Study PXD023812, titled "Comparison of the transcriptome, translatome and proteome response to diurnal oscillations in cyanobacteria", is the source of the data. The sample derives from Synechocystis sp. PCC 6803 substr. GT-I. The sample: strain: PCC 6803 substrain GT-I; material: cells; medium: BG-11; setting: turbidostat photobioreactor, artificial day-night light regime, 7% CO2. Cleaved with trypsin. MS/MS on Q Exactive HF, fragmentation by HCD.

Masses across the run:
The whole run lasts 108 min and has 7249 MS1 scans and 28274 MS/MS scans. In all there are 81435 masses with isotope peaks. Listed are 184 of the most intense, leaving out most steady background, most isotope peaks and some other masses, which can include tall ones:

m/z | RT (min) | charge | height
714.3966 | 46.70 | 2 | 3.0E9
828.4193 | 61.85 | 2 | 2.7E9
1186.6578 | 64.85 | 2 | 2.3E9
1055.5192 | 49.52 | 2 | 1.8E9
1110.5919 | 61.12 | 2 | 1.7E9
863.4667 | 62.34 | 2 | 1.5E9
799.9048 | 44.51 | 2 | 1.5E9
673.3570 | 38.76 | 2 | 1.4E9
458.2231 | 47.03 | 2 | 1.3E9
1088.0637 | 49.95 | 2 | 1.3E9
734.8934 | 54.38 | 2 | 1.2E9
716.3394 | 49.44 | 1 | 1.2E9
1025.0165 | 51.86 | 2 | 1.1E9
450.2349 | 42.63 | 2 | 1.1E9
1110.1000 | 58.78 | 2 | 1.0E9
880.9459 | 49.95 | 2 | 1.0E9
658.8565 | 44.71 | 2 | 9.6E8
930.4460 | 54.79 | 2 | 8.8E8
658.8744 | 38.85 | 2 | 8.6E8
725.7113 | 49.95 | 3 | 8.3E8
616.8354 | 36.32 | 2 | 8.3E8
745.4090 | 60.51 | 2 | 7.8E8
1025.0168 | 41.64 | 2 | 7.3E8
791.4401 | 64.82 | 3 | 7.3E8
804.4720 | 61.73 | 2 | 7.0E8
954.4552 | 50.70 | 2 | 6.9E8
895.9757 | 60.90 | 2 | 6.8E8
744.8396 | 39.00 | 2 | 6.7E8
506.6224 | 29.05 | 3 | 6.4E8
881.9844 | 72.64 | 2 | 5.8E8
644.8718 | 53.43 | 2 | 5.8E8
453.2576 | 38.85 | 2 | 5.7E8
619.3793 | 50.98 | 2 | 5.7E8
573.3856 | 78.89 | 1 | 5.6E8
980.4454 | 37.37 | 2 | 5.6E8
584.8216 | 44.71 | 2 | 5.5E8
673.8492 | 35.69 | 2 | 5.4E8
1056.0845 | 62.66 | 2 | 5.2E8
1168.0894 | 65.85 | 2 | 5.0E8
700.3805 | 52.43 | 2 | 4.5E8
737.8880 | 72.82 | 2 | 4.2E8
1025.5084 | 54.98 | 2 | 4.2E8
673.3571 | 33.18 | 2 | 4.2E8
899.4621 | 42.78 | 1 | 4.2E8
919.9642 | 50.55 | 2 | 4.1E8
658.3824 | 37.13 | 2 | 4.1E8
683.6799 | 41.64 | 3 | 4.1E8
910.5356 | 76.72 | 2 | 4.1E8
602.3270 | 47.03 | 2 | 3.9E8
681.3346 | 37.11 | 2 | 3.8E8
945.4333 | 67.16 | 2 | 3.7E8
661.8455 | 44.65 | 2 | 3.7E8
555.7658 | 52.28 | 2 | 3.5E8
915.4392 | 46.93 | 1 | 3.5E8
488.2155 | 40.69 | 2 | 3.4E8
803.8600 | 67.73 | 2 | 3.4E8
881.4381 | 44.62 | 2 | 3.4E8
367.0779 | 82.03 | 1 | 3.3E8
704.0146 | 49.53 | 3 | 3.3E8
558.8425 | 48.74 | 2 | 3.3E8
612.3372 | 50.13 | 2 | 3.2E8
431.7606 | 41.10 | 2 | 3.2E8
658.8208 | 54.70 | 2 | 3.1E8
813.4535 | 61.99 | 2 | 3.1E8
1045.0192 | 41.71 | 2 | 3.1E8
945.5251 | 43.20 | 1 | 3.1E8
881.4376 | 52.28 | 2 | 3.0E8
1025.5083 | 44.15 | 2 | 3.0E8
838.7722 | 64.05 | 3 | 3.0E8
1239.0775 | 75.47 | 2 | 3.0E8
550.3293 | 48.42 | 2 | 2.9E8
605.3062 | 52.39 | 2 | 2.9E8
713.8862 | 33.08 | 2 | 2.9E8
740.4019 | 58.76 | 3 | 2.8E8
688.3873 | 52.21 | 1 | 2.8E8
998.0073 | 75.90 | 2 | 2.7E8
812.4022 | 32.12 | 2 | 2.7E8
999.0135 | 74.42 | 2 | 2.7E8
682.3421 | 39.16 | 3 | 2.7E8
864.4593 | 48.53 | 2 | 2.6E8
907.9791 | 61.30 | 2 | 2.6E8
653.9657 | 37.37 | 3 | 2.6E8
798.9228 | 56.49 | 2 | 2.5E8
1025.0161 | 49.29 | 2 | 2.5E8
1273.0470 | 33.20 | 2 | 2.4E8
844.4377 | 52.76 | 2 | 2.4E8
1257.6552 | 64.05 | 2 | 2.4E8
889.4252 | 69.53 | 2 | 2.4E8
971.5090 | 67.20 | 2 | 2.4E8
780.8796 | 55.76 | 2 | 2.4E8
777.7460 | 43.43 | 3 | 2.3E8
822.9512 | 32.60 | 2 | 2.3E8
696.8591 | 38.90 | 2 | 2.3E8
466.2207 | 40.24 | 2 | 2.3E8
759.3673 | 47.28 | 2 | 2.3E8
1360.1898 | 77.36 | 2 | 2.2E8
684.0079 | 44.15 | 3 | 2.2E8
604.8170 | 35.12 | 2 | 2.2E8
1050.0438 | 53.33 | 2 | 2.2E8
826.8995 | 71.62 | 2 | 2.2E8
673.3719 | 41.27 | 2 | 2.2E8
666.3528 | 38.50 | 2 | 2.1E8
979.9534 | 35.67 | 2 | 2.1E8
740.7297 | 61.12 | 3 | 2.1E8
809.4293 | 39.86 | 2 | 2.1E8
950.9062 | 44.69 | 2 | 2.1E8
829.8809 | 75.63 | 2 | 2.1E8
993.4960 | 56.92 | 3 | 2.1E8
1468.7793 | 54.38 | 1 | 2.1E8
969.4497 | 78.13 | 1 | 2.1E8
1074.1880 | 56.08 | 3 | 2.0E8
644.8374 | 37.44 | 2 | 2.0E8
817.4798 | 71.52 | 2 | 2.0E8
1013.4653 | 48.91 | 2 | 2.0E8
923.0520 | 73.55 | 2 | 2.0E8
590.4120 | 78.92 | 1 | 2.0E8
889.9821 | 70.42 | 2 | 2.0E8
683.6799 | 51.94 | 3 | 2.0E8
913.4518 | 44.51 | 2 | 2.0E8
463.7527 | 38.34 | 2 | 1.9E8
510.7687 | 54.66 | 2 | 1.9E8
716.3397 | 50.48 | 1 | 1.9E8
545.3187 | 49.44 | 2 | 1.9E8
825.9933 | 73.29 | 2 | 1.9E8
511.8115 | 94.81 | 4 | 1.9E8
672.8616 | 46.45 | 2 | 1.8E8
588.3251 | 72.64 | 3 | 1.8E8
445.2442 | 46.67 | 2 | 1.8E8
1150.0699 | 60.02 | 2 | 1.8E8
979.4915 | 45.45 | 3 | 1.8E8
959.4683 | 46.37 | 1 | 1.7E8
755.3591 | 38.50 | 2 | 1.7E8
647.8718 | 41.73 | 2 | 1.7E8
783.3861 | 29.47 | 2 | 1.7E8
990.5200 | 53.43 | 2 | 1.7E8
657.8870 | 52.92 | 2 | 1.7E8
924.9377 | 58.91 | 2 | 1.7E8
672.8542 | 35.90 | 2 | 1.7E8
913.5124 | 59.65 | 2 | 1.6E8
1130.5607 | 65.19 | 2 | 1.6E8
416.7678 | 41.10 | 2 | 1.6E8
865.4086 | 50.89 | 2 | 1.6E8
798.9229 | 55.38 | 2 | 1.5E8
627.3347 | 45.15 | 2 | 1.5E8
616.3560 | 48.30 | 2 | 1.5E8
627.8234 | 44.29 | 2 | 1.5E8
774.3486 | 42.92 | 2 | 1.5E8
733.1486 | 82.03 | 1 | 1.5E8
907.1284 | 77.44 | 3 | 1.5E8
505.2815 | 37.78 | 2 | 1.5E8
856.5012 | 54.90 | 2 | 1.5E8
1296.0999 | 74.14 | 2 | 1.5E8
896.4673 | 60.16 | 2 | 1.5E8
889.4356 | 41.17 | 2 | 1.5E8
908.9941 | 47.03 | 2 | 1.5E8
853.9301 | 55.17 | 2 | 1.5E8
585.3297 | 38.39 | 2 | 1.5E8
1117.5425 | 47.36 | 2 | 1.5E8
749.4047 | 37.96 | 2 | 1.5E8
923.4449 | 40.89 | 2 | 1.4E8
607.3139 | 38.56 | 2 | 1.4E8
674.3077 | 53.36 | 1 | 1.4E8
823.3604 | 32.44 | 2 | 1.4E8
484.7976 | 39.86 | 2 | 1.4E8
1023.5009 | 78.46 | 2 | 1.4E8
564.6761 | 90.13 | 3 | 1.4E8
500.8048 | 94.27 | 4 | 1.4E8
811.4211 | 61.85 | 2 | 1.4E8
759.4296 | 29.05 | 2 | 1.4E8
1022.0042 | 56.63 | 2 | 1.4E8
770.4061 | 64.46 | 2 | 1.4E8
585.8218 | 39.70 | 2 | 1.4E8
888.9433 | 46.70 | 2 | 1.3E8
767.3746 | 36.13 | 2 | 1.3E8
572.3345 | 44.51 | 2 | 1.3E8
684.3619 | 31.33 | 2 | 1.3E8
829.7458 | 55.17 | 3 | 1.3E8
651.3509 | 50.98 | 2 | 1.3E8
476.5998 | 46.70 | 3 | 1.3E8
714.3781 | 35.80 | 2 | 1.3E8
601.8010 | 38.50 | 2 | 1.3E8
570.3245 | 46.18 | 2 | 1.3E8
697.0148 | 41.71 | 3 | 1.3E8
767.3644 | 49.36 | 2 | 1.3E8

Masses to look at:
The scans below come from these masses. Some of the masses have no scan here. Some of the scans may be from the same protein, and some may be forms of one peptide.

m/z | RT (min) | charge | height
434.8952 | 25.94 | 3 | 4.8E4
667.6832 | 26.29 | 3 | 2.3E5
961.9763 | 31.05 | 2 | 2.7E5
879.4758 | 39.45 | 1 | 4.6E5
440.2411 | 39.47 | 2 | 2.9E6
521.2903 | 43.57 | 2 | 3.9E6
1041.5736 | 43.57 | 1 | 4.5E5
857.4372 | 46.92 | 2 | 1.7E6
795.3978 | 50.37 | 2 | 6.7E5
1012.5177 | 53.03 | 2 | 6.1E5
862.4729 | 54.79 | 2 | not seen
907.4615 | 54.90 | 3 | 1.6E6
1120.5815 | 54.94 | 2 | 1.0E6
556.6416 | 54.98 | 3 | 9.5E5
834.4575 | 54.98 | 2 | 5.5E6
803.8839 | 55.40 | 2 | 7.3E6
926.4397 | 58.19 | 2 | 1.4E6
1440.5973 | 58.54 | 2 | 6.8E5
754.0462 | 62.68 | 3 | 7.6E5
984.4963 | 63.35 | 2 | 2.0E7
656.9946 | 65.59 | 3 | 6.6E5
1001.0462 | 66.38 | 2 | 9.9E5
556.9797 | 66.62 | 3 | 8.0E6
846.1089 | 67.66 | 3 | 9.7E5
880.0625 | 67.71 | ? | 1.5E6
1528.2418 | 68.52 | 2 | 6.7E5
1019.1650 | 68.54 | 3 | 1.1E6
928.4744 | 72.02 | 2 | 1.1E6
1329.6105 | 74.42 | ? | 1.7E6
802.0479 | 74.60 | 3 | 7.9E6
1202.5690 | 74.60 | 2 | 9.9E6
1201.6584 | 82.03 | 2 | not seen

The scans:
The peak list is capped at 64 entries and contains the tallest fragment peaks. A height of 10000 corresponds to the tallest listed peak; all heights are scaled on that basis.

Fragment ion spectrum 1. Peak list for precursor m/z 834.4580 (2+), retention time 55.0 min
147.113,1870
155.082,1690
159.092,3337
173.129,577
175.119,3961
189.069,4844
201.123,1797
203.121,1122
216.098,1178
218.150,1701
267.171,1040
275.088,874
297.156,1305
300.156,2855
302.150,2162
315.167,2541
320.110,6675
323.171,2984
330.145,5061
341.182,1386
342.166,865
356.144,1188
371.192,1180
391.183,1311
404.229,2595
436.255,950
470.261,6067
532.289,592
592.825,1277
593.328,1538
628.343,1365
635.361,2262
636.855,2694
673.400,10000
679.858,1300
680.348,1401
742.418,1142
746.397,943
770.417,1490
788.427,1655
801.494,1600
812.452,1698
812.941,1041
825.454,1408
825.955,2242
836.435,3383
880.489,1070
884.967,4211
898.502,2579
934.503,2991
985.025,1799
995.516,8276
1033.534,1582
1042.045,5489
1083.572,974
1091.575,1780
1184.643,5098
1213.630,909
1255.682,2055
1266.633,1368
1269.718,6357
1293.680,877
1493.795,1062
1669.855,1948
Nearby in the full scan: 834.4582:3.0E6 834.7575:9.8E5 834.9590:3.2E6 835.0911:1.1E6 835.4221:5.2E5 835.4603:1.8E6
Assignment: LDALAPLLDKWEQR
Chance of being right: 90%
Identified fragments: y(9) 1184.643 | y(1) 175.119 | imm W 159.092 | b(3) 300.156 | precursor-NH3++ 825.955 | y(10) 1255.682 | a(2) 201.123 | y(9)++ M+1 593.328 | precursor-H2O++ 825.454 | y(10)++ 628.343 | y(9)++ 592.825 | b(13) 1493.795 | y(5) 746.397

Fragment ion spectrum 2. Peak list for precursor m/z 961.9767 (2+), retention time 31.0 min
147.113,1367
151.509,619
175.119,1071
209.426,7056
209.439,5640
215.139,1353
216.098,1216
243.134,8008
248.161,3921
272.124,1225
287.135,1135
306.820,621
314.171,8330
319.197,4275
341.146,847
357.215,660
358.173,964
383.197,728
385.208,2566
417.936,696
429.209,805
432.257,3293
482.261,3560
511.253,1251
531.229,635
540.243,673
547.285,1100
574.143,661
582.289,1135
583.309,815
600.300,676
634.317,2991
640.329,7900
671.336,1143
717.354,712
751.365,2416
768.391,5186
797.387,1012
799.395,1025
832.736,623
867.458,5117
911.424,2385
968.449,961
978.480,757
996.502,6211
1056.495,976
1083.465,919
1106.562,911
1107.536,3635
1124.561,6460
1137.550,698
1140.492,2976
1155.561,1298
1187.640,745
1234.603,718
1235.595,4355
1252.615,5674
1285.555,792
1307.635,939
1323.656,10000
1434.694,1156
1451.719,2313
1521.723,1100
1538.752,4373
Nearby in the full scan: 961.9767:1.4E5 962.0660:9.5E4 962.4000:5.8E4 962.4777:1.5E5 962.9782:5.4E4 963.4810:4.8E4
Assignment: LEAASQAQQEVQGTYATK
Chance of being right: 99%
Identified fragments: y(12) 1323.656 | b(3) 314.171 | b(2) 243.134 | y(6) 640.329 | y(10) 1124.561 | y(9) 996.502 | y(11) 1252.615 | y(7) 768.391 | y(8) 867.458 | y(14) 1538.752 | y(11)-NH3 1235.595 | y(3) 319.197 | y(2) 248.161 | y(10)-NH3 1107.536 | y(4) 482.261 | b(4) 385.208 | y(7)-NH3 751.365 | y(13) 1451.719 | y(1) 147.113 | a(2) 215.139 | b(11) 1155.561 | int. EAA 272.124 | int. SQ 216.098 | y(13)-NH3 1434.694 | b(7) 671.336 | b(6)-H2O 582.289 | int. ASQ 287.135 | y(14)-NH3 1521.723 | b(8) 799.395 | b(10) 1056.495 | int. AASQ 358.173 | y(5) 583.309 | y(11)-H2O 1234.603 | y(13)-H2O++ 717.354 | b(11)-H2O 1137.550 | b(6) 600.300 | a(4) 357.215

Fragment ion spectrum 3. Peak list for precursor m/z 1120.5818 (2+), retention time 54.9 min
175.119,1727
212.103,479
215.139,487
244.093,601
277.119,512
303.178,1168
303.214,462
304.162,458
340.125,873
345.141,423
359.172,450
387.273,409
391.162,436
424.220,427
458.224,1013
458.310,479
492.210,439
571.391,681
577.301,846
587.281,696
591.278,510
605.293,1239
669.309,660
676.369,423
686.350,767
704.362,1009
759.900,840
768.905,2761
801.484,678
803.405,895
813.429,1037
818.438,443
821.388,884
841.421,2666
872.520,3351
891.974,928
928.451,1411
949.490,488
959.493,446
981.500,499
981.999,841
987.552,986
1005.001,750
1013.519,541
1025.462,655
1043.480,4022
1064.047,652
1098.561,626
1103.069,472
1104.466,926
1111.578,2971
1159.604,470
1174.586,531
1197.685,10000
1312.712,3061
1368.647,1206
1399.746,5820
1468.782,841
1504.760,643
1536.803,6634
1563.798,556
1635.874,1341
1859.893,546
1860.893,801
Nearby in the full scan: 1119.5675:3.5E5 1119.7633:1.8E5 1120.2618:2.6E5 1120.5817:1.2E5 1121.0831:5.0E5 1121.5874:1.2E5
Assignment: LTQDFVHSDPIDATELAVLR
Chance of being right: 99%
Identified fragments: y(11) 1197.685 | y(14) 1536.803 | y(13) 1399.746 | b(9) 1043.480 | y(8) 872.520 | y(12) 1312.712 | precursor-H2O++ 1111.578 | y(14)++ 768.905 | b(7) 841.421 | y(1) 175.119 | b(8) 928.451 | y(15) 1635.874 | b(5) 605.293 | b(12) 1368.647 | a(7) 813.429 | b(4) 458.224 | b(6) 704.362 | y(9) 987.552 | y(16)++ 891.974 | int. HSD 340.125 | a(5) 577.301 | y(14)-H2O++ 759.900 | b(6)-H2O 686.350 | y(18)-NH3++ 1005.001 | b(5)-H2O 587.281 | y(5) 571.391 | y(7) 801.484 | b(9)-H2O 1025.462 | y(19)++ 1064.047 | int. QD 244.093 | y(18)++ 1013.519 | y(17)++ 949.490 | b(2) 215.139 | y(4) 458.310 | y(15)++ 818.438 | int. TQDF 492.210 | int. QDF 391.162 | a(6) 676.369 | int. TQD 345.141 | y(3) 387.273

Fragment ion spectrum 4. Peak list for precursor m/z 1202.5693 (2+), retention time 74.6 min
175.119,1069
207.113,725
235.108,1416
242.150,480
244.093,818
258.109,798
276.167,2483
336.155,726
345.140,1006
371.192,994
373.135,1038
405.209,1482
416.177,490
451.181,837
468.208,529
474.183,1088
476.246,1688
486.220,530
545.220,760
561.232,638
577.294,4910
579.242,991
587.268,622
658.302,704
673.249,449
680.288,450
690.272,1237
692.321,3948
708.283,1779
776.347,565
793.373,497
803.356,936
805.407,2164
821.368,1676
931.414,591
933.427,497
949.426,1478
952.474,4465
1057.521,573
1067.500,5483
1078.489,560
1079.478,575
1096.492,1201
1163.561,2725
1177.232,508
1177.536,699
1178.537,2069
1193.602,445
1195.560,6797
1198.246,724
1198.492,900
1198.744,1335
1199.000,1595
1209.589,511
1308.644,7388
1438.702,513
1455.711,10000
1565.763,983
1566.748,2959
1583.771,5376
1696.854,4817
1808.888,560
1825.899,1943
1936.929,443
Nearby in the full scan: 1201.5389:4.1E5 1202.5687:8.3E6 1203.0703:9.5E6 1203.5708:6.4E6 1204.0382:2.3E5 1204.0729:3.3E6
Assignment: YATDQELQFLQDFLDTAETR
Chance of being right: 99%
Identified fragments: y(12) 1455.711 | y(11) 1308.644 | y(10) 1195.560 | y(9) 1067.500 | y(13) 1583.771 | y(5) 577.294 | y(14) 1696.854 | y(8) 952.474 | y(6) 692.321 | y(13)-NH3 1566.748 | y(2) 276.167 | y(7) 805.407 | y(10)-NH3 1178.537 | y(15) 1825.899 | b(6) 708.283 | y(4) 476.246 | b(7) 821.368 | y(3) 405.209 | b(8) 949.426 | b(2) 235.108 | b(6)-H2O 690.272 | b(9) 1096.492 | int. TDQE 474.183 | y(1) 175.119 | int. DQE 373.135 | int. TDQ 345.140 | int. QEL 371.192 | b(5) 579.242 | y(13)-H2O 1565.763 | b(7)-H2O 803.356 | b(4) 451.181 | int. DQ 244.093 | int. QE 258.109 | b(3) 336.155 | a(2) 207.113 | b(5)-H2O 561.232 | b(8)-H2O 931.414 | b(9)-NH3 1079.478 | b(9)-H2O 1078.489 | int. DQEL 486.220 | b(10) 1209.589 | a(7) 793.373 | int. ATDQ 416.177 | int. LQ 242.150 | a(6) 680.288 | y(16)-NH3 1936.929

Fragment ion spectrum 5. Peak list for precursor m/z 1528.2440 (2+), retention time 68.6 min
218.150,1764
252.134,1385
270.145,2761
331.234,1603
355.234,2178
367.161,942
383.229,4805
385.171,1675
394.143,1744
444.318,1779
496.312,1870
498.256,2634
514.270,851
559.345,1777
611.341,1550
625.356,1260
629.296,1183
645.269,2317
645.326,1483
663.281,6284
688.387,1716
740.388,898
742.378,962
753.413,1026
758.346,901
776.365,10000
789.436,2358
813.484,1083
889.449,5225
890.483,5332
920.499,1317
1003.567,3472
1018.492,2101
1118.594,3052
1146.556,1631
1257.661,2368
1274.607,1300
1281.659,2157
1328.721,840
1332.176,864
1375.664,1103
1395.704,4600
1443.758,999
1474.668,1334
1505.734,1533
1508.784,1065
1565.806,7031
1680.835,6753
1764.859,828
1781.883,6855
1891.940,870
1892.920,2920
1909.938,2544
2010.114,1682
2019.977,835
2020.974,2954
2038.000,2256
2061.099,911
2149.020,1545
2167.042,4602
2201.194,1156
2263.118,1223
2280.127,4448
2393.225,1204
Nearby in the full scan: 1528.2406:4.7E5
Assignment: MFDPTAIIEQQTN(deam)GINYDITTEDLIAK
Chance of being right: 99%
Identified fragments: b(7) 776.365 | y(14) 1565.806 | y(16) 1781.883 | y(15) 1680.835 | b(6) 663.281 | y(8) 890.483 | b(8) 889.449 | int. PTAI 383.229 | y(19) 2167.042 | y(12) 1395.704 | y(20) 2280.127 | y(9) 1003.567 | y(10) 1118.594 | y(18)-NH3 2020.974 | y(17)-NH3 1892.920 | int. PTA 270.145 | y(17) 1909.938 | y(7) 789.436 | b(6)-H2O 645.269 | y(18) 2038.000 | y(11) 1281.659 | b(9) 1018.492 | int. PTAII 496.312 | y(4) 444.318 | y(5) 559.345 | y(2) 218.150 | b(3) 394.143 | y(6) 688.387 | int. DPTA 385.171 | b(10) 1146.556 | y(3) 331.234 | int. PTA-H2O 252.134 | b(11) 1274.607 | int. PTAIIE 625.356 | y(20)-NH3 2263.118 | y(21) 2393.225 | b(12) 1375.664 | y(13) 1508.784 | y(17)-H2O 1891.940 | y(18)-H2O 2019.977 | y(16)-NH3 1764.859

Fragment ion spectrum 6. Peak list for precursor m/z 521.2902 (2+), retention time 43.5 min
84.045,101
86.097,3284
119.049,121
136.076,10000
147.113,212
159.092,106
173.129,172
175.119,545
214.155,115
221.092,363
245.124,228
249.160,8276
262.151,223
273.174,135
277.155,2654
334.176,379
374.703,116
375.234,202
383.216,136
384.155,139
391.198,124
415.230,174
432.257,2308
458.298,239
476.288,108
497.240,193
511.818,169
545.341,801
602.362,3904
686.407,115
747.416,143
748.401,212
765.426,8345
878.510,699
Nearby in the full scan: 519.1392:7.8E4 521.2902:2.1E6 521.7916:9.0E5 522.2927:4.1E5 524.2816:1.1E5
Assignment: YLYGIGLSR
Chance of being right: 99%
Identified fragments: imm Y 136.076 | y(7) 765.426 | a(2) 249.160 | y(6) 602.362 | imm L/I 86.097 | b(2) 277.155 | y(4) 432.257 | y(5) 545.341 | y(8) 878.510 | y(1) 175.119 | int. LYG 334.176 | int. YG 221.092 | y(2)-NH3 245.124 | y(2) 262.151 | y(7)-NH3 748.401 | y(3) 375.234 | b(4) 497.240 | y(4)-NH3 415.230 | y(7)-H2O 747.416 | y(7)++ 383.216 | y(5)++ 273.174 | int. YGIG 391.198 | y(7)-NH3++ 374.703

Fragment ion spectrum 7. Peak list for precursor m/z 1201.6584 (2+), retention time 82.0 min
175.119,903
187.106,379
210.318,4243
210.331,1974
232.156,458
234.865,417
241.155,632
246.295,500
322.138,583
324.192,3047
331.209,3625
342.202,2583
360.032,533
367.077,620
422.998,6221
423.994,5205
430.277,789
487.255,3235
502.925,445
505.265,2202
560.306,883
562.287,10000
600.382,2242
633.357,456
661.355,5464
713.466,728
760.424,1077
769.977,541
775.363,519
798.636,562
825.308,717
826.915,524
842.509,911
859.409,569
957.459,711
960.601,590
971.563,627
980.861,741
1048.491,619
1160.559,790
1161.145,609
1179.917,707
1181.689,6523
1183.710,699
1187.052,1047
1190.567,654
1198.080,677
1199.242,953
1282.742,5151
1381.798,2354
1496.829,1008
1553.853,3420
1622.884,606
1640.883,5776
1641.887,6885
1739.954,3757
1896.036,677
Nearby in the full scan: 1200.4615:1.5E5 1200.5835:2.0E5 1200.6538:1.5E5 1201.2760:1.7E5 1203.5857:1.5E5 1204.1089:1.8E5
Assignment: unassigned

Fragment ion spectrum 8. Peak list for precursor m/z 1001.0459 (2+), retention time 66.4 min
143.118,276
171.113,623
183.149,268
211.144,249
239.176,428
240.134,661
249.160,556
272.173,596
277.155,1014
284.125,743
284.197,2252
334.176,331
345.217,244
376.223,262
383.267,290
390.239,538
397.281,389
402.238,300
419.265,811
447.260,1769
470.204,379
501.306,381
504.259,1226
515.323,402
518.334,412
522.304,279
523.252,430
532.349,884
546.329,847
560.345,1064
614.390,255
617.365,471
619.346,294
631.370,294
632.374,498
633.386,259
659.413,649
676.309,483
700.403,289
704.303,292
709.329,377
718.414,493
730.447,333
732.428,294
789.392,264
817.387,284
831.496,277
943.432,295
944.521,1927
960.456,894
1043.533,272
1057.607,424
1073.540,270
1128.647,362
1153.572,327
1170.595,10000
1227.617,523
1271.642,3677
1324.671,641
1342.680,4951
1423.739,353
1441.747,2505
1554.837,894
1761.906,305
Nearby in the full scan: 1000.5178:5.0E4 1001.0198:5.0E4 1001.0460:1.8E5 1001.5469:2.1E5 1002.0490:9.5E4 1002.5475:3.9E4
Assignment: GILYLVATPIGNLGDMTPR
Chance of being right: 99%
Identified fragments: y(11) 1170.595 | y(13) 1342.680 | y(12) 1271.642 | y(14) 1441.747 | b(3) 284.197 | b(4) 447.260 | y(4) 504.259 | b(5) 560.345 | int. LY 277.155 | y(9) 960.456 | y(15) 1554.837 | a(5) 532.349 | a(4) 419.265 | b(6) 659.413 | y(13)-H2O 1324.671 | b(2) 171.113 | y(2) 272.173 | int. LY-CO 249.160 | int. ILY 390.239 | y(6) 676.309 | y(14)-H2O 1423.739 | b(7) 730.447 | y(11)-NH3 1153.572 | y(9)-NH3 943.432 | b(8) 831.496 | a(2) 143.118 | y(10) 1073.540 | int. PI-CO 183.149 | y(7) 789.392 | int. YLV 376.223 | int. PI 211.144

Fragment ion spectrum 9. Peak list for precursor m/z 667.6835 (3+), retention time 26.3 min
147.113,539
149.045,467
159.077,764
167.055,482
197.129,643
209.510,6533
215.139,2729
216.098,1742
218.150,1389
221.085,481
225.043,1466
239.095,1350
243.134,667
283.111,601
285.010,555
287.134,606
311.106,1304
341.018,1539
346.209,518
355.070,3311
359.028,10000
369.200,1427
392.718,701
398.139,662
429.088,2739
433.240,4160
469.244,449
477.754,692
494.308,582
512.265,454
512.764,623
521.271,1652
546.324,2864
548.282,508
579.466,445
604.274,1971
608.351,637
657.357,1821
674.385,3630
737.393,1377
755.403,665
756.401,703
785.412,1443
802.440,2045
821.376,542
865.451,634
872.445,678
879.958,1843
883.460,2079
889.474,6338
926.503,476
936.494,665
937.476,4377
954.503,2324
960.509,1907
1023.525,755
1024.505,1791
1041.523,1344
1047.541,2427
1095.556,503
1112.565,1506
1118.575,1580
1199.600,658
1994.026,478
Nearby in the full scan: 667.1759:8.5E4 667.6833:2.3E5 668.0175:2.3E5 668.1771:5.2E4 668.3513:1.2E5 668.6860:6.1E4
Assignment: EILRNEQASASQQLSQAK
Chance of being right: 99%
Identified fragments: y(8) 889.474 | b(8)-NH3 937.476 | y(4) 433.240 | y(6) 674.385 | y(5) 546.324 | a(2) 215.139 | y(10) 1047.541 | b(8) 954.503 | b(7) 883.460 | y(7) 802.440 | y(9) 960.509 | y(16)++ 879.958 | y(6)-NH3 657.357 | b(9)-NH3 1024.505 | int. SQ 216.098 | b(9)++ 521.271 | y(11) 1118.575 | b(10) 1112.565 | y(7)-NH3 785.412 | b(6)-H2O++ 369.200 | y(2) 218.150 | b(6)-H2O 737.393 | b(9) 1041.523 | int. AS 159.077 | b(9)-H2O 1023.525 | y(7)-H2O++ 392.718 | b(8)++ 477.754 | y(8)-NH3 872.445 | b(2) 243.134 | b(6) 755.403 | y(17)++ 936.494 | b(11) 1199.600 | b(5)-H2O 608.351 | b(7)-H2O 865.451 | int. QAS 287.134 | b(4)-H2O 494.308 | y(1) 147.113 | y(3) 346.209 | b(10)-NH3++ 548.282 | b(10)-NH3 1095.556 | a(8) 926.503 | b(9)-H2O++ 512.265 | b(8)-NH3++ 469.244

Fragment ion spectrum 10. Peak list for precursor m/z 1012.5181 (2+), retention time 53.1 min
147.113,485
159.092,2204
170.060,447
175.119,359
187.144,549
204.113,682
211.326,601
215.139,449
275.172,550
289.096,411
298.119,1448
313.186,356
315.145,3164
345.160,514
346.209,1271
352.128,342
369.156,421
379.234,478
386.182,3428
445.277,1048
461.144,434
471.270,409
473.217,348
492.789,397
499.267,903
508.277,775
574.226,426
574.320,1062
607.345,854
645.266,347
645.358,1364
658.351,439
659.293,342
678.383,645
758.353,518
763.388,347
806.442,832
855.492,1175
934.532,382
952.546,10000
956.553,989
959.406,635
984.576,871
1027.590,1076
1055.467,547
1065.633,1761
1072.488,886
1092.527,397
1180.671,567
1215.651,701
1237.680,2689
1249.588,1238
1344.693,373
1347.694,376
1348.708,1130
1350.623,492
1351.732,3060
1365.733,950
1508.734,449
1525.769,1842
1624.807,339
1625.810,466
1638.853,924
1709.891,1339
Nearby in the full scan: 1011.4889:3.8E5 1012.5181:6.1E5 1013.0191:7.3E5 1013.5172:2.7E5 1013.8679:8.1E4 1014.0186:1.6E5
Assignment: WQALC(cam)QGDLPPIAEVAQK
Chance of being right: 99%
Identified fragments: y(9) 952.546 | b(3) 386.182 | b(2) 315.145 | y(12) 1237.680 | imm W 159.092 | y(14) 1525.769 | y(10) 1065.633 | b(2)-NH3 298.119 | y(6) 645.358 | y(16) 1709.891 | y(3) 346.209 | y(8) 855.492 | y(13)-NH3 1348.708 | y(5) 574.320 | y(4) 445.277 | y(13) 1365.733 | y(15) 1638.853 | b(4) 499.267 | b(9) 1072.488 | int. PPIAEV 607.345 | int. PPIAE 508.277 | b(8) 959.406 | y(2) 275.172 | b(9)-NH3 1055.467 | int. ALC(cam) 345.160 | y(1) 147.113 | int. PPIA 379.234 | y(14)-NH3 1508.734 | int. C(cam)QGD 461.144 | b(3)-NH3 369.156 | int. C(cam)Q 289.096 | a(4) 471.270 | y(9)-H2O 934.532 | int. QAL 313.186 | int. QALC(cam) 473.217 | y(14)++ 763.388 | b(5) 659.293

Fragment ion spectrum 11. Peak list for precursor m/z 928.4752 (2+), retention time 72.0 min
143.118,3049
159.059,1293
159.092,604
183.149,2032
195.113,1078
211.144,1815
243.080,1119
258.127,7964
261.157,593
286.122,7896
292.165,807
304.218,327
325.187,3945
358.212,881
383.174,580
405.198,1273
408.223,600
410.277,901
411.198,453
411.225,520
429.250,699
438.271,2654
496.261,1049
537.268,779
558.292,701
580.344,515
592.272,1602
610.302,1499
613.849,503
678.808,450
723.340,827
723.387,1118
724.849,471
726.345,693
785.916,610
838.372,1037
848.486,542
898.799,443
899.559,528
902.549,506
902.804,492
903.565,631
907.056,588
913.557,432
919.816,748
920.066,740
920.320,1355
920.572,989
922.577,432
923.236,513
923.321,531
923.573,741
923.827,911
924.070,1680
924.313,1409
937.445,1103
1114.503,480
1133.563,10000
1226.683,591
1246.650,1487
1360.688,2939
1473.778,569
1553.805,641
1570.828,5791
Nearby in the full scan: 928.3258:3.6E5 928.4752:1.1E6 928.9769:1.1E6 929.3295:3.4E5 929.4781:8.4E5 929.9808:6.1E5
Assignment: (+26)-VC(cam)PINLPVVDWEFNK
Chance of being right: 90%
Identified fragments: y(9) 1133.563 | a(2) 258.127 | b(2) 286.122 | y(13) 1570.828 | int. PIN 325.187 | y(11) 1360.688 | int. PINL 438.271 | int. PI-CO 183.149 | int. PI 211.144 | b(5) 610.302 | y(10) 1246.650 | b(6) 723.387 | y(7) 937.445 | b(4) 496.261 | y(6) 838.372 | y(5) 723.340 | y(4) 537.268 | int. PVVDWE 726.345 | y(13)-NH3 1553.805 | y(13)++ 785.916 | imm W 159.092 | y(3) 408.223 | y(2) 261.157 | b(3) 383.174 | y(12) 1473.778 | int. PVVD 411.225

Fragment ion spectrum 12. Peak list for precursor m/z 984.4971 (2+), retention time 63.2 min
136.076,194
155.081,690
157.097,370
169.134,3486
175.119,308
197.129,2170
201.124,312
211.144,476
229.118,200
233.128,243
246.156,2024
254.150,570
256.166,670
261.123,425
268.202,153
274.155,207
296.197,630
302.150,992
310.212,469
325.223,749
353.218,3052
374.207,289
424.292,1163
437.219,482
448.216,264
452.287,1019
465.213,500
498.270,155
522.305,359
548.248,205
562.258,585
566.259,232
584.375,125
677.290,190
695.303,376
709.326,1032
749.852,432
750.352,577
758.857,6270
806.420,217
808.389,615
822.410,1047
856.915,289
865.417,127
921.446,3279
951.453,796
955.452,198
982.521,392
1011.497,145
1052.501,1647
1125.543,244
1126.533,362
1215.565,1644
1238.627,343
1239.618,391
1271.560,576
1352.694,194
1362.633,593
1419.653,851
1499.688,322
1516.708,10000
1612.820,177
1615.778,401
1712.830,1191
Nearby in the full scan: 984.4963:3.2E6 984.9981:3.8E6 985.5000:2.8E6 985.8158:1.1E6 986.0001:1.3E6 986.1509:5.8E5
Assignment: VGVPVPGFYTELFNSDAR
Chance of being right: 99%
Identified fragments: y(13) 1516.708 | y(13)++ 758.857 | int. VP-CO 169.134 | b(4) 353.218 | int. VP 197.129 | y(2) 246.156 | y(9) 1052.501 | y(10) 1215.565 | y(15) 1712.830 | a(5) 424.292 | y(7) 822.410 | y(6) 709.326 | b(5) 452.287 | int. PGF 302.150 | y(12) 1419.653 | y(8) 951.453 | a(4) 325.223 | int. PG 155.081 | b(3) 256.166 | int. VPV 296.197 | y(14)++ 808.389 | y(11) 1362.633 | y(5) 562.258 | y(13)-H2O++ M+1 750.352 | int. GVP 254.150 | int. PGFY 465.213 | y(13)-H2O++ 749.852 | y(14) 1615.778 | int. PGFYTE 695.303 | b(2) 157.097 | y(13)-NH3 1499.688 | y(1) 175.119 | y(15)++ 856.915 | y(4) 448.216 | int. PGFYT 566.259 | imm Y 136.076 | int. PVPGF 498.270

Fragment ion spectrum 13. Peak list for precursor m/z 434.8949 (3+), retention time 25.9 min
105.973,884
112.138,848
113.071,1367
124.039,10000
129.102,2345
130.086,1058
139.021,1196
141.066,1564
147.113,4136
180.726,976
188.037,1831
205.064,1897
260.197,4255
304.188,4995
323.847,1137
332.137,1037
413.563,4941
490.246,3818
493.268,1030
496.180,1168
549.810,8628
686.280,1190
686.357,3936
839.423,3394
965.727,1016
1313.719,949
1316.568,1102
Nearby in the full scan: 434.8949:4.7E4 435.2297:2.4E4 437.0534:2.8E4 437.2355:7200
Assignment: GM(ox)LERPVDEIK
Chance of being right: 90%
Identified fragments: y(9)++ 549.810 | precursor-CH4SO+++ 413.563 | y(2) 260.197 | y(1) 147.113 | y(1)-H2O 129.102 | b(2) 205.064 | b(2)-CH4SO 141.066 | y(1)-NH3 130.086 | y(8)++ 493.268

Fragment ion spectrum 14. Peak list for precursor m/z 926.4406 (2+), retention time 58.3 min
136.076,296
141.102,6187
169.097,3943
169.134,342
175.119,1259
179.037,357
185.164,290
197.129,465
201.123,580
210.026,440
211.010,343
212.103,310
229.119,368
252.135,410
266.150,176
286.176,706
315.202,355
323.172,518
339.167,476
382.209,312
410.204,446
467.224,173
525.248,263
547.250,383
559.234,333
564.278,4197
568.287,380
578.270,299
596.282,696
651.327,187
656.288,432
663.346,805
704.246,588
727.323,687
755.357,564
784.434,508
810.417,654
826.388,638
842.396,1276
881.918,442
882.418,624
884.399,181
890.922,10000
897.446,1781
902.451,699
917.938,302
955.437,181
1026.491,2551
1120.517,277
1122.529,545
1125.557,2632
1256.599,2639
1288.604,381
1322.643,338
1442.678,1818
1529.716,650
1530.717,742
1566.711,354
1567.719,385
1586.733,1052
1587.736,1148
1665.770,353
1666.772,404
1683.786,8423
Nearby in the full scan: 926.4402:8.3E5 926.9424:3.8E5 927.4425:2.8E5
Assignment: APPGSWMVESFVPYER
Chance of being right: 99%
Identified fragments: y(15)++ 890.922 | y(14) 1683.786 | a(2) 141.102 | y(4) 564.278 | b(2) 169.097 | y(10) 1256.599 | y(9) 1125.557 | y(8) 1026.491 | y(11) 1442.678 | y(7) 897.446 | y(14)++ 842.396 | y(1) 175.119 | y(13) M+1 1587.736 | y(13) 1586.733 | y(5) 663.346 | b(14)-H2O 1530.717 | b(6) 596.282 | b(7) 727.323 | y(6) 810.417 | y(12) 1529.716 | b(8) 826.388 | y(15)-NH3++ 882.418 | int. VE-CO 201.123 | b(4) 323.172 | int. PPGS 339.167 | int. VP 197.129 | b(5) 410.204 | y(15)-H2O++ 881.918 | int. PPGSWM 656.288 | int. PPG 252.135 | y(14)-NH3 1666.772 | y(4)-NH3 547.250 | b(12) 1288.604 | a(6) 568.287 | int. VE 229.119 | y(14)-H2O 1665.770 | int. VP-CO 169.134 | int. PGSWM 559.234 | a(5) 382.209 | b(6)-H2O 578.270 | imm Y 136.076 | int. PPGSW 525.248 | b(9) 955.437 | b(3) 266.150 | y(3) 467.224

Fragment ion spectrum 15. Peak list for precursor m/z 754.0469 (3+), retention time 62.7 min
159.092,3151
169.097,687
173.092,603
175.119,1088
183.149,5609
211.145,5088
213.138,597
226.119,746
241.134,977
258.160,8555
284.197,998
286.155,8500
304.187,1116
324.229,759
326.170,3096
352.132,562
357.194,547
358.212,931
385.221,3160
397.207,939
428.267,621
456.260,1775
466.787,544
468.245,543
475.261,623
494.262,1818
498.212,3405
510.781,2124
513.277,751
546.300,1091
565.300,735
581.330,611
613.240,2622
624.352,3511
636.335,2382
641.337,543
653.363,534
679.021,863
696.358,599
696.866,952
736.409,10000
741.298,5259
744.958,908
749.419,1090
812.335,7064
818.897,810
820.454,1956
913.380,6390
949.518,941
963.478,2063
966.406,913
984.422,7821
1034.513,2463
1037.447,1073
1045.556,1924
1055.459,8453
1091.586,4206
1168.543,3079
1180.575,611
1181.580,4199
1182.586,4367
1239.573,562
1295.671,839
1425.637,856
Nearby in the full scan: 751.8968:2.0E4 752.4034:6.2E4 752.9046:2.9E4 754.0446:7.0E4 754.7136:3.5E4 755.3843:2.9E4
Assignment: WVVAPAPIDAAIAATAQDYC(cam)R via the M+1 peak
Chance of being right: 99%
Identified fragments: a(2) 258.160 | b(2) 286.155 | y(9) 1055.459 | y(8) 984.422 | y(6) 812.335 | y(7) 913.380 | int. PI-CO 183.149 | y(5) 741.298 | int. PI 211.145 | b(11) 1091.586 | b(6) 624.352 | y(3) 498.212 | b(3) 385.221 | imm W 159.092 | int. PID 326.170 | y(10) 1168.543 | y(4) 613.240 | int. PAPID 494.262 | b(4) 456.260 | y(1) 175.119 | y(9)-H2O 1037.447 | b(9) 949.518 | int. APID 397.207 | y(8)-H2O 966.406 | y(13) 1425.637 | int. PAPIDA 565.300 | int. AP 169.097 | a(4) 428.267 | int. PIDAAI 581.330 | int. AT 173.092 | y(11) 1239.573 | int. PIDAA 468.245

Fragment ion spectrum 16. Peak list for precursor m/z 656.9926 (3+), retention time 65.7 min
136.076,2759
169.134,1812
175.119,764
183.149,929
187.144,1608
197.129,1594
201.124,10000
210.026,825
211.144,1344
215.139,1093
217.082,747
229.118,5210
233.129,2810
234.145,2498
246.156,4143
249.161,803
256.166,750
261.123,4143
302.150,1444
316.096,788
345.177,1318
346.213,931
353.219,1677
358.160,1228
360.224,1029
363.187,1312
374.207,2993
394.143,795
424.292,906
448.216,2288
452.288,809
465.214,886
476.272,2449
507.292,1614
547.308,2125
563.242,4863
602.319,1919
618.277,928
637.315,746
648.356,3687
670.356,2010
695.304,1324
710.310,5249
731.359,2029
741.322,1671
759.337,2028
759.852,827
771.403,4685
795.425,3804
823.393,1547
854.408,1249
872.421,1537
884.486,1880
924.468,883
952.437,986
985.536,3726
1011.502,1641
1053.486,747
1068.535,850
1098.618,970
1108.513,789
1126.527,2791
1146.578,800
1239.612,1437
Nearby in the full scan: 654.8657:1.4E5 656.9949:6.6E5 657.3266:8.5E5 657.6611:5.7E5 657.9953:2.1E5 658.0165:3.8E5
Compared with scan 12, the neutral mass is about 0.98 Da heavier. The peaks in common include scan 12's b(3), b(4), b(5), y(1), y(2) and y(4). Moved by the same mass: scan 12's y(5) to 563.242, y(6) to 710.310, y(7) to 823.393, y(8) to 952.437, y(9) to 1053.486.
Assignment: VGVPVPGFYTELFN(deam)SDAR
Chance of being right: 99%
Identified fragments: y(6) 710.310 | y(5) 563.242 | y(2) 246.156 | imm Y 136.076 | y(4) 448.216 | b(4) 353.219 | y(7) 823.393 | int. PGF 302.150 | int. PGFYTE 695.304 | y(8) 952.437 | a(5) 424.292 | int. PGFY 465.214 | b(5) 452.288 | b(11) 1146.578 | y(1) 175.119 | b(3) 256.166 | y(9) 1053.486
Likely also present: DLEPYIINSEFTALESK [z=3] - b(2) 229.118 | y(2) 234.145 | b(3) 358.160 | y(3) 363.187 | y(4) 476.272 | y(5) 547.308 | b(5) 618.277 | y(6) 648.356 | b(6) 731.359 | y(7) 795.425 | y(8) 924.468 | y(9) 1011.502

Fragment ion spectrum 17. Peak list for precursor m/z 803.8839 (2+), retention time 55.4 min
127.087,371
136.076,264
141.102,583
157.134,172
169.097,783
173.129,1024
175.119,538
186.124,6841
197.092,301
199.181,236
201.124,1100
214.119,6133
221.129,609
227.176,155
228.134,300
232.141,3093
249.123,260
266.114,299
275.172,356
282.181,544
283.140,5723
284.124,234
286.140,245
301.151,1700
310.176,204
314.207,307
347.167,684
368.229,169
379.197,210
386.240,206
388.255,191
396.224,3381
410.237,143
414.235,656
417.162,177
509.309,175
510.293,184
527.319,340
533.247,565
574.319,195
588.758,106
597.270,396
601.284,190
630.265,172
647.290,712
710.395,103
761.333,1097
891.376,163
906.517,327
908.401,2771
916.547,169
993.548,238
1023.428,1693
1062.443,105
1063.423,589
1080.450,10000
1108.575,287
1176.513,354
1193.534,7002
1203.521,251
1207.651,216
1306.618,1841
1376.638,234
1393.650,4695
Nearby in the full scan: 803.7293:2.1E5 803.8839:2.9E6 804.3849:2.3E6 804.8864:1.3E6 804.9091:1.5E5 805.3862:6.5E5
Assignment: NVSILGDFNNWDGR
Chance of being right: 99%
Identified fragments: y(9) 1080.450 | y(10) 1193.534 | a(2) 186.124 | b(2) 214.119 | b(3)-H2O 283.140 | y(12) 1393.650 | b(4)-H2O 396.224 | y(2) 232.141 | y(7) 908.401 | y(11) 1306.618 | b(3) 301.151 | y(8) 1023.428 | int. SI 201.124 | y(6) 761.333 | int. SI-CO 173.129 | y(5) 647.290 | y(3) 347.167 | b(4) 414.235 | y(9)-NH3 1063.423 | y(4) 533.247 | y(1) 175.119 | y(10)++ 597.270 | y(10)-NH3 1176.513 | b(5) 527.319 | int. SIL 314.207 | b(2)-NH3 197.092 | int. LGD 286.140 | int. IL-CO 199.181 | b(3)-NH3 284.124 | a(4) 386.240 | b(5)-NH3 510.293 | b(5)-H2O 509.309 | y(5)-NH3 630.265 | y(7)-NH3 891.376 | int. IL 227.176 | y(10)-NH3++ 588.758 | y(9)-H2O 1062.443

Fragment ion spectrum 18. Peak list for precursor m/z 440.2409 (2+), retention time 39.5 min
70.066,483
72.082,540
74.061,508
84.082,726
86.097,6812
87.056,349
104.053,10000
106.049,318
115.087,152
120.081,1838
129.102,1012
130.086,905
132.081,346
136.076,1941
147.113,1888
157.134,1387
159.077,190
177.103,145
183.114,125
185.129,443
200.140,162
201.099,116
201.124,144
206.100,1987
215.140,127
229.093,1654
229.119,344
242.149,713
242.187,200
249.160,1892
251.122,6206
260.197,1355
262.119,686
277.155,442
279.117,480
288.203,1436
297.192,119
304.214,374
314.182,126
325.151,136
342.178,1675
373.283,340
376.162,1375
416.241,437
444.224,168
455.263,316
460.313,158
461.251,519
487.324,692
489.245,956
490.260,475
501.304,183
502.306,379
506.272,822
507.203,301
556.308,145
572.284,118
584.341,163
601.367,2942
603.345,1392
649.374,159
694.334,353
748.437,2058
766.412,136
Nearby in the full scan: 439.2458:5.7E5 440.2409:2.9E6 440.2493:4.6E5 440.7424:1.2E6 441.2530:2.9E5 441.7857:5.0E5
Assignment: MFNNILK
Chance of being right: 99%
Identified fragments: imm M 104.053 | imm L/I 86.097 | a(2) 251.122 | y(5) 601.367 | y(6) 748.437 | y(1) 147.113 | imm F 120.081 | int. NNI 342.178 | int. NN 229.093 | int. FNN 376.162 | y(2) 260.197 | y(1)-H2O 129.102 | int. FNNI 489.245 | y(1)-NH3 130.086 | imm K-NH3 84.082 | y(4) 487.324 | int. FN 262.119 | b(2) 279.117 | imm N 87.056 | y(3) 373.283 | int. NNIL 455.263 | b(4) 507.203 | y(2)-H2O 242.187 | y(5)-NH3 584.341 | int. NN-CO 201.099

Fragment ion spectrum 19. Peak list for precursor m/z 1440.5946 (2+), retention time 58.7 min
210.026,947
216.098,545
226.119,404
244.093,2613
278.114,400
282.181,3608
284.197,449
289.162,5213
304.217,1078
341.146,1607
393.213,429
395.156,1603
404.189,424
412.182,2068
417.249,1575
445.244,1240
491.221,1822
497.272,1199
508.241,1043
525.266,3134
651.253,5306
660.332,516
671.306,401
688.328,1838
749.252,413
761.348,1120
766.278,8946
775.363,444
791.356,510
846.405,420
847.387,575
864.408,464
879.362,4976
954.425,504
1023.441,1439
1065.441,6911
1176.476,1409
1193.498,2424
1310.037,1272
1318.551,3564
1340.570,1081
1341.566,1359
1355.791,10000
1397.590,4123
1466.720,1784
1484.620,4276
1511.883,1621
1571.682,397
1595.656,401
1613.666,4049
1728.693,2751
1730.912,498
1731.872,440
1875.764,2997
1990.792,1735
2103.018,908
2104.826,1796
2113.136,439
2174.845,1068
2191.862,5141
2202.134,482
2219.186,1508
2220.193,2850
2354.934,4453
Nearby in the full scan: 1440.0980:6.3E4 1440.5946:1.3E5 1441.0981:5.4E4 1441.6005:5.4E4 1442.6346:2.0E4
Assignment: NEPALYSNDFDESGFQWIDC(cam)SDNR via the M+1 peak
Chance of being right: 99%
Identified fragments: y(6) 766.278 | y(8) 1065.441 | y(5) 651.253 | y(2) 289.162 | y(18) 2191.862 | y(7) 879.362 | y(19) 2354.934 | y(12) 1484.620 | y(11) 1397.590 | y(13) 1613.666 | int. PAL 282.181 | y(22)++ 1318.551 | b(5) 525.266 | y(15) 1875.764 | y(14) 1728.693 | b(2) 244.093 | y(9) 1193.498 | b(4) 412.182 | b(6) 688.328 | y(4) 491.221 | y(17) 2104.826 | y(16) 1990.792 | b(3) 341.146 | b(4)-NH3 395.156 | y(9)-NH3 1176.476 | y(10) M+1 1341.566 | y(22)-NH3++ 1310.037 | int. PALY 445.244 | a(5) 497.272 | y(10) 1340.570 | y(18)-NH3 2174.845 | b(5)-NH3 508.241 | a(2) 216.098 | a(6) 660.332 | b(7) 775.363 | y(3) 404.189 | y(6)-NH3 749.252 | y(13)-H2O 1595.656 | b(6)-NH3 671.306

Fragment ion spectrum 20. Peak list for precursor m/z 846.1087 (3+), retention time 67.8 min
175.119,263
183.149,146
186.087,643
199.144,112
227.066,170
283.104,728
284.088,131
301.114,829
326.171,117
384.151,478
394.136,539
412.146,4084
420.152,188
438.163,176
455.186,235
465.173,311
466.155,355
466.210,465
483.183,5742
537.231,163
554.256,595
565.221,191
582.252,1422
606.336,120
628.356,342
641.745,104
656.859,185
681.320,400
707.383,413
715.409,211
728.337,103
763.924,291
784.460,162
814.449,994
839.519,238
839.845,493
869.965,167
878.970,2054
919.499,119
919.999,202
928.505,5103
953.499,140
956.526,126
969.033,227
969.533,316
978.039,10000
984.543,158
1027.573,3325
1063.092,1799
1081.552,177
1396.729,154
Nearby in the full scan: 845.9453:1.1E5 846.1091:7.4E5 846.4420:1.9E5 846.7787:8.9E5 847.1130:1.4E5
Assignment: (pyro)-QDGQAVVVETLTTIQGERPWLGR
Chance of being right: 99%
Identified fragments: y(17)++ 978.039 | b(5) 483.183 | y(16)++ 928.505 | b(4) 412.146 | y(18)++ 1027.573 | y(15)++ 878.970 | y(19)++ 1063.092 | b(6) 582.252 | y(14)++ 814.449 | int. DGQ 301.114 | int. GQ 186.087 | a(6) 554.256 | b(4)-H2O 394.136 | a(4) 384.151 | y(12)++ 707.383 | b(7) 681.320 | b(5)-NH3 466.155 | y(5) 628.356 | y(17)-NH3++ 969.533 | b(5)-H2O 465.173 | y(13)++ 763.924 | y(1) 175.119 | a(5) 455.186 | y(17)-H2O++ 969.033 | y(16)-NH3++ 919.999 | b(6)-NH3 565.221 | y(11)++ 656.859 | y(9)-NH3 1081.552 | b(2) 227.066 | y(15)-H2O++ 869.965 | y(6) 784.460 | y(12)-NH3 1396.729 | y(8)-NH3 953.499 | b(3) 284.088 | y(10)++ 606.336 | y(16)-H2O++ 919.499 | int. VV 199.144

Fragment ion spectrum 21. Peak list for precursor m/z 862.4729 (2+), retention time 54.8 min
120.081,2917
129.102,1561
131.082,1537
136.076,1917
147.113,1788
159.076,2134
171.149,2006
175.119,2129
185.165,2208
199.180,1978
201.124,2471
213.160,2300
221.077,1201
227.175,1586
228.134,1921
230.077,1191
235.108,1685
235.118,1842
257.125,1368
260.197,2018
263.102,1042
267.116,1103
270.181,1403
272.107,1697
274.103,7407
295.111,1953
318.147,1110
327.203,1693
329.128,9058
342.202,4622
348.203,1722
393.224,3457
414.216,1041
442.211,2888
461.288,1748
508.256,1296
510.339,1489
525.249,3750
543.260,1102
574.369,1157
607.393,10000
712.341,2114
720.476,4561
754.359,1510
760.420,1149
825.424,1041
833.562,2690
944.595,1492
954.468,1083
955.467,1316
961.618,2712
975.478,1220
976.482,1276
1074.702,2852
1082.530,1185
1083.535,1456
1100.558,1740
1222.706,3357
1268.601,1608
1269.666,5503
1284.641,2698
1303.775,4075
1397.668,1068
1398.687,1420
Assignment: SADFNN(deam)LQILPHILK
Chance of being right: 50%
Next best: SADFN(deam)NLQILPHILK, 50%
Identified fragments (top candidate): y(5) 607.393 | b(3) 274.103 | y(6) 720.476 | y(11) 1303.775 | imm F 120.081 | y(9) 1074.702 | y(8) 961.618 | y(7) 833.562 | b(2) 159.076 | y(2) 260.197 | y(1) 147.113 | int. ILPH 461.288 | int. LPH 348.203 | y(1)-H2O 129.102 | a(2) 131.082 | y(8)-NH3 944.595 | y(4) 510.339

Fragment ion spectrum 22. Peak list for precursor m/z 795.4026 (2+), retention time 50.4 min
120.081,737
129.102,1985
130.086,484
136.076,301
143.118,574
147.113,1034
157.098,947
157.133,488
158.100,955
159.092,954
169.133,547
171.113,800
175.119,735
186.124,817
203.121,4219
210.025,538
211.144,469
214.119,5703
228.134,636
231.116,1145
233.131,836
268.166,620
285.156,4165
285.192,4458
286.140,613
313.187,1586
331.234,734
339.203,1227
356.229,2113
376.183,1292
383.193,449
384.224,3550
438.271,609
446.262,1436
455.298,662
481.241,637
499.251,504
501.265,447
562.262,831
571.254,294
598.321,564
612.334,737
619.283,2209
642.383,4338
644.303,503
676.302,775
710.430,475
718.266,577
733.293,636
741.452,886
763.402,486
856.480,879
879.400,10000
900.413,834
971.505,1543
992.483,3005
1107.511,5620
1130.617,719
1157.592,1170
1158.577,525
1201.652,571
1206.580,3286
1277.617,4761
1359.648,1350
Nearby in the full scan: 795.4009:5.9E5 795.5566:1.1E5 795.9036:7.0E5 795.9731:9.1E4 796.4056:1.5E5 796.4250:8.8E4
Assignment: VGGVAVDLPYGWNDK
Chance of being right: 99%
Identified fragments: y(7) 879.400 | b(3) 214.119 | y(9) 1107.511 | y(11) 1277.617 | a(4) 285.192 | int. GGVA 285.156 | b(5) 384.224 | y(10) 1206.580 | y(8) 992.483 | y(5) 619.283 | a(5) 356.229 | a(2) 129.102 | b(4) 313.187 | y(12)-NH3 1359.648 | y(3) 376.183 | y(1) 147.113 | imm W 159.092 | b(2) 157.098 | y(4) 562.262 | a(3) 186.124 | int. VA 171.113 | int. GVA 228.134 | int. PYGWND 733.293 | int. AVD 286.140 | int. VA-CO 143.118 | b(7) 598.321 | y(1)-NH3 130.086 | int. LP 211.144 | imm Y 136.076

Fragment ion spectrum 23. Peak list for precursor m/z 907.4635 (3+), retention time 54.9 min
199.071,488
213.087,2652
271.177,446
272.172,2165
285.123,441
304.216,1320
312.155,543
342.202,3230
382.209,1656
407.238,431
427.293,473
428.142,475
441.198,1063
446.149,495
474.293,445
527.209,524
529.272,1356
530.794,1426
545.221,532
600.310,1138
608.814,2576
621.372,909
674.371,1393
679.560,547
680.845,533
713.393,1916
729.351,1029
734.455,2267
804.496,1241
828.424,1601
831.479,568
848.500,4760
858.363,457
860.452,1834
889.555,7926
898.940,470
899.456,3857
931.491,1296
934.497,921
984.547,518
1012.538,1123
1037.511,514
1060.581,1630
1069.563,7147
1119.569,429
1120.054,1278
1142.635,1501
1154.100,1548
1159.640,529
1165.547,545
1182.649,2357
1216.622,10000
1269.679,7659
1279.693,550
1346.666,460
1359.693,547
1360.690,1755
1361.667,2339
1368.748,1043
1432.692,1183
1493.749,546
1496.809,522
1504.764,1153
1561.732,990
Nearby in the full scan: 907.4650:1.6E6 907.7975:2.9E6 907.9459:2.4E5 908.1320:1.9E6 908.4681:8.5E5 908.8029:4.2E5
Assignment: LGHVTLLNPDVESEPSTAWAEDLVK
Chance of being right: 99%
Identified fragments: y(11) 1216.622 | b(8) 848.500 | y(11)++ 608.814 | b(7) 734.455 | y(7) 860.452 | precursor++ 1360.690 | b(10) 1060.581 | b(10)++ 530.794 | y(6) 674.371 | y(8) 931.491 | y(13) 1432.692 | b(14) 1504.764 | int. PDVE 441.198 | y(14) 1561.732 | b(6) 621.372 | b(8)-NH3 831.479 | int. PDV 312.155 | b(11) 1159.640 | int. VTLL 427.293 | y(4) 474.293 | b(4) 407.238 | y(10) 1119.569

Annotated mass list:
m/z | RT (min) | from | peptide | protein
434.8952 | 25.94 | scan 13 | GM(ox)LERPVDEIK | ppx
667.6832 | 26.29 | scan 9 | EILRNEQASASQQLSQAK | Sll0141 protein (P74462)
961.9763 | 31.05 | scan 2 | LEAASQAQQEVQGTYATK | smc
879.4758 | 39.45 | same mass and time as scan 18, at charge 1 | MFNNILK | ndhI
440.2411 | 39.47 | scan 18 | MFNNILK | ndhI
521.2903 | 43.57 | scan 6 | YLYGIGLSR | rpsM
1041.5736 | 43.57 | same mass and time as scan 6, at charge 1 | YLYGIGLSR | rpsM
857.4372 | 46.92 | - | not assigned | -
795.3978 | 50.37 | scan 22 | VGGVAVDLPYGWNDK | ndhH
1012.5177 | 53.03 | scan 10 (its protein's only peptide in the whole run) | WQALC(cam)QGDLPPIAEVAQK | Sll0659 protein (Q55984) (rests on one peptide)
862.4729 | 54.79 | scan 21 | SADFNN(deam)LQILPHILK (site uncertain) | ndhH
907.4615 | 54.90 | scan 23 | LGHVTLLNPDVESEPSTAWAEDLVK | purK
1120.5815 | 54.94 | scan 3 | LTQDFVHSDPIDATELAVLR | ppx
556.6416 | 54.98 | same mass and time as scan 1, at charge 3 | LDALAPLLDKWEQR | purK
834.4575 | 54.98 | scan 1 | LDALAPLLDKWEQR | purK
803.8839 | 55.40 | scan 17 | NVSILGDFNNWDGR | glgB
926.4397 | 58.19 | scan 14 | APPGSWMVESFVPYER | purK
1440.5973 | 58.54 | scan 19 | NEPALYSNDFDESGFQWIDC(cam)SDNR via the M+1 peak | glgB
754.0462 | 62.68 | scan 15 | WVVAPAPIDAAIAATAQDYC(cam)R via the M+1 peak | purK
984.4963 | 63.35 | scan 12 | VGVPVPGFYTELFNSDAR | glgB
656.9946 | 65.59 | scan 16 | VGVPVPGFYTELFN(deam)SDAR | glgB
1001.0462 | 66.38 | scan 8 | GILYLVATPIGNLGDMTPR | rsmI
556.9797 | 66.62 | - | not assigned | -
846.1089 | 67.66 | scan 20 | (pyro)-QDGQAVVVETLTTIQGERPWLGR | Slr2144 protein (P73681)
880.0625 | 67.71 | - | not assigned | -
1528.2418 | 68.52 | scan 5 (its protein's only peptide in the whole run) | MFDPTAIIEQQTN(deam)GINYDITTEDLIAK | Sll0614 protein (Q79F24) (rests on one peptide)
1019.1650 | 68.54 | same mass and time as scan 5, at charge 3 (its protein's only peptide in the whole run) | MFDPTAIIEQQTN(deam)GINYDITTEDLIAK | Sll0614 protein (Q79F24) (rests on one peptide)
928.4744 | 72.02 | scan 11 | (+26)-VC(cam)PINLPVVDWEFNK | ndhI
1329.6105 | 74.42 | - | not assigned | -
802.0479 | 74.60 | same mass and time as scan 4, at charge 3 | YATDQELQFLQDFLDTAETR | Slr0149 protein (P74448)
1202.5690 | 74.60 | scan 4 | YATDQELQFLQDFLDTAETR | Slr0149 protein (P74448)
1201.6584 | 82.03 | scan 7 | not assigned | -

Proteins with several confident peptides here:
- Scans 1, 14, 15 and 23: 4 peptides of N5-carboxyaminoimidazole ribonucleotide synthase (purK, P74724). These scans cover residues 96-109, 166-181, 212-232 and 355-379 of its 388 residues.
- Scans 3 and 13: 2 peptides of Exopolyphosphatase (ppx, P74663). These scans cover residues 176-195 and 200-210 of its 540 residues.
- Scans 11 and 18: 2 peptides of NAD(P)H-quinone oxidoreductase subunit I (ndhI, P26525). These scans cover residues 1-7 and 74-88 of its 193 residues.
- Scans 12, 16, 17 and 19: 3 peptides of 1,4-alpha-glucan branching enzyme GlgB (glgB, P52981). These scans cover residues 153-166, 638-661 and 694-711 of its 770 residues.
- Scans 21 and 22: 2 peptides of NAD(P)H-quinone oxidoreductase subunit H (ndhH, P27724). These scans cover residues 161-175 and 357-371 of its 394 residues.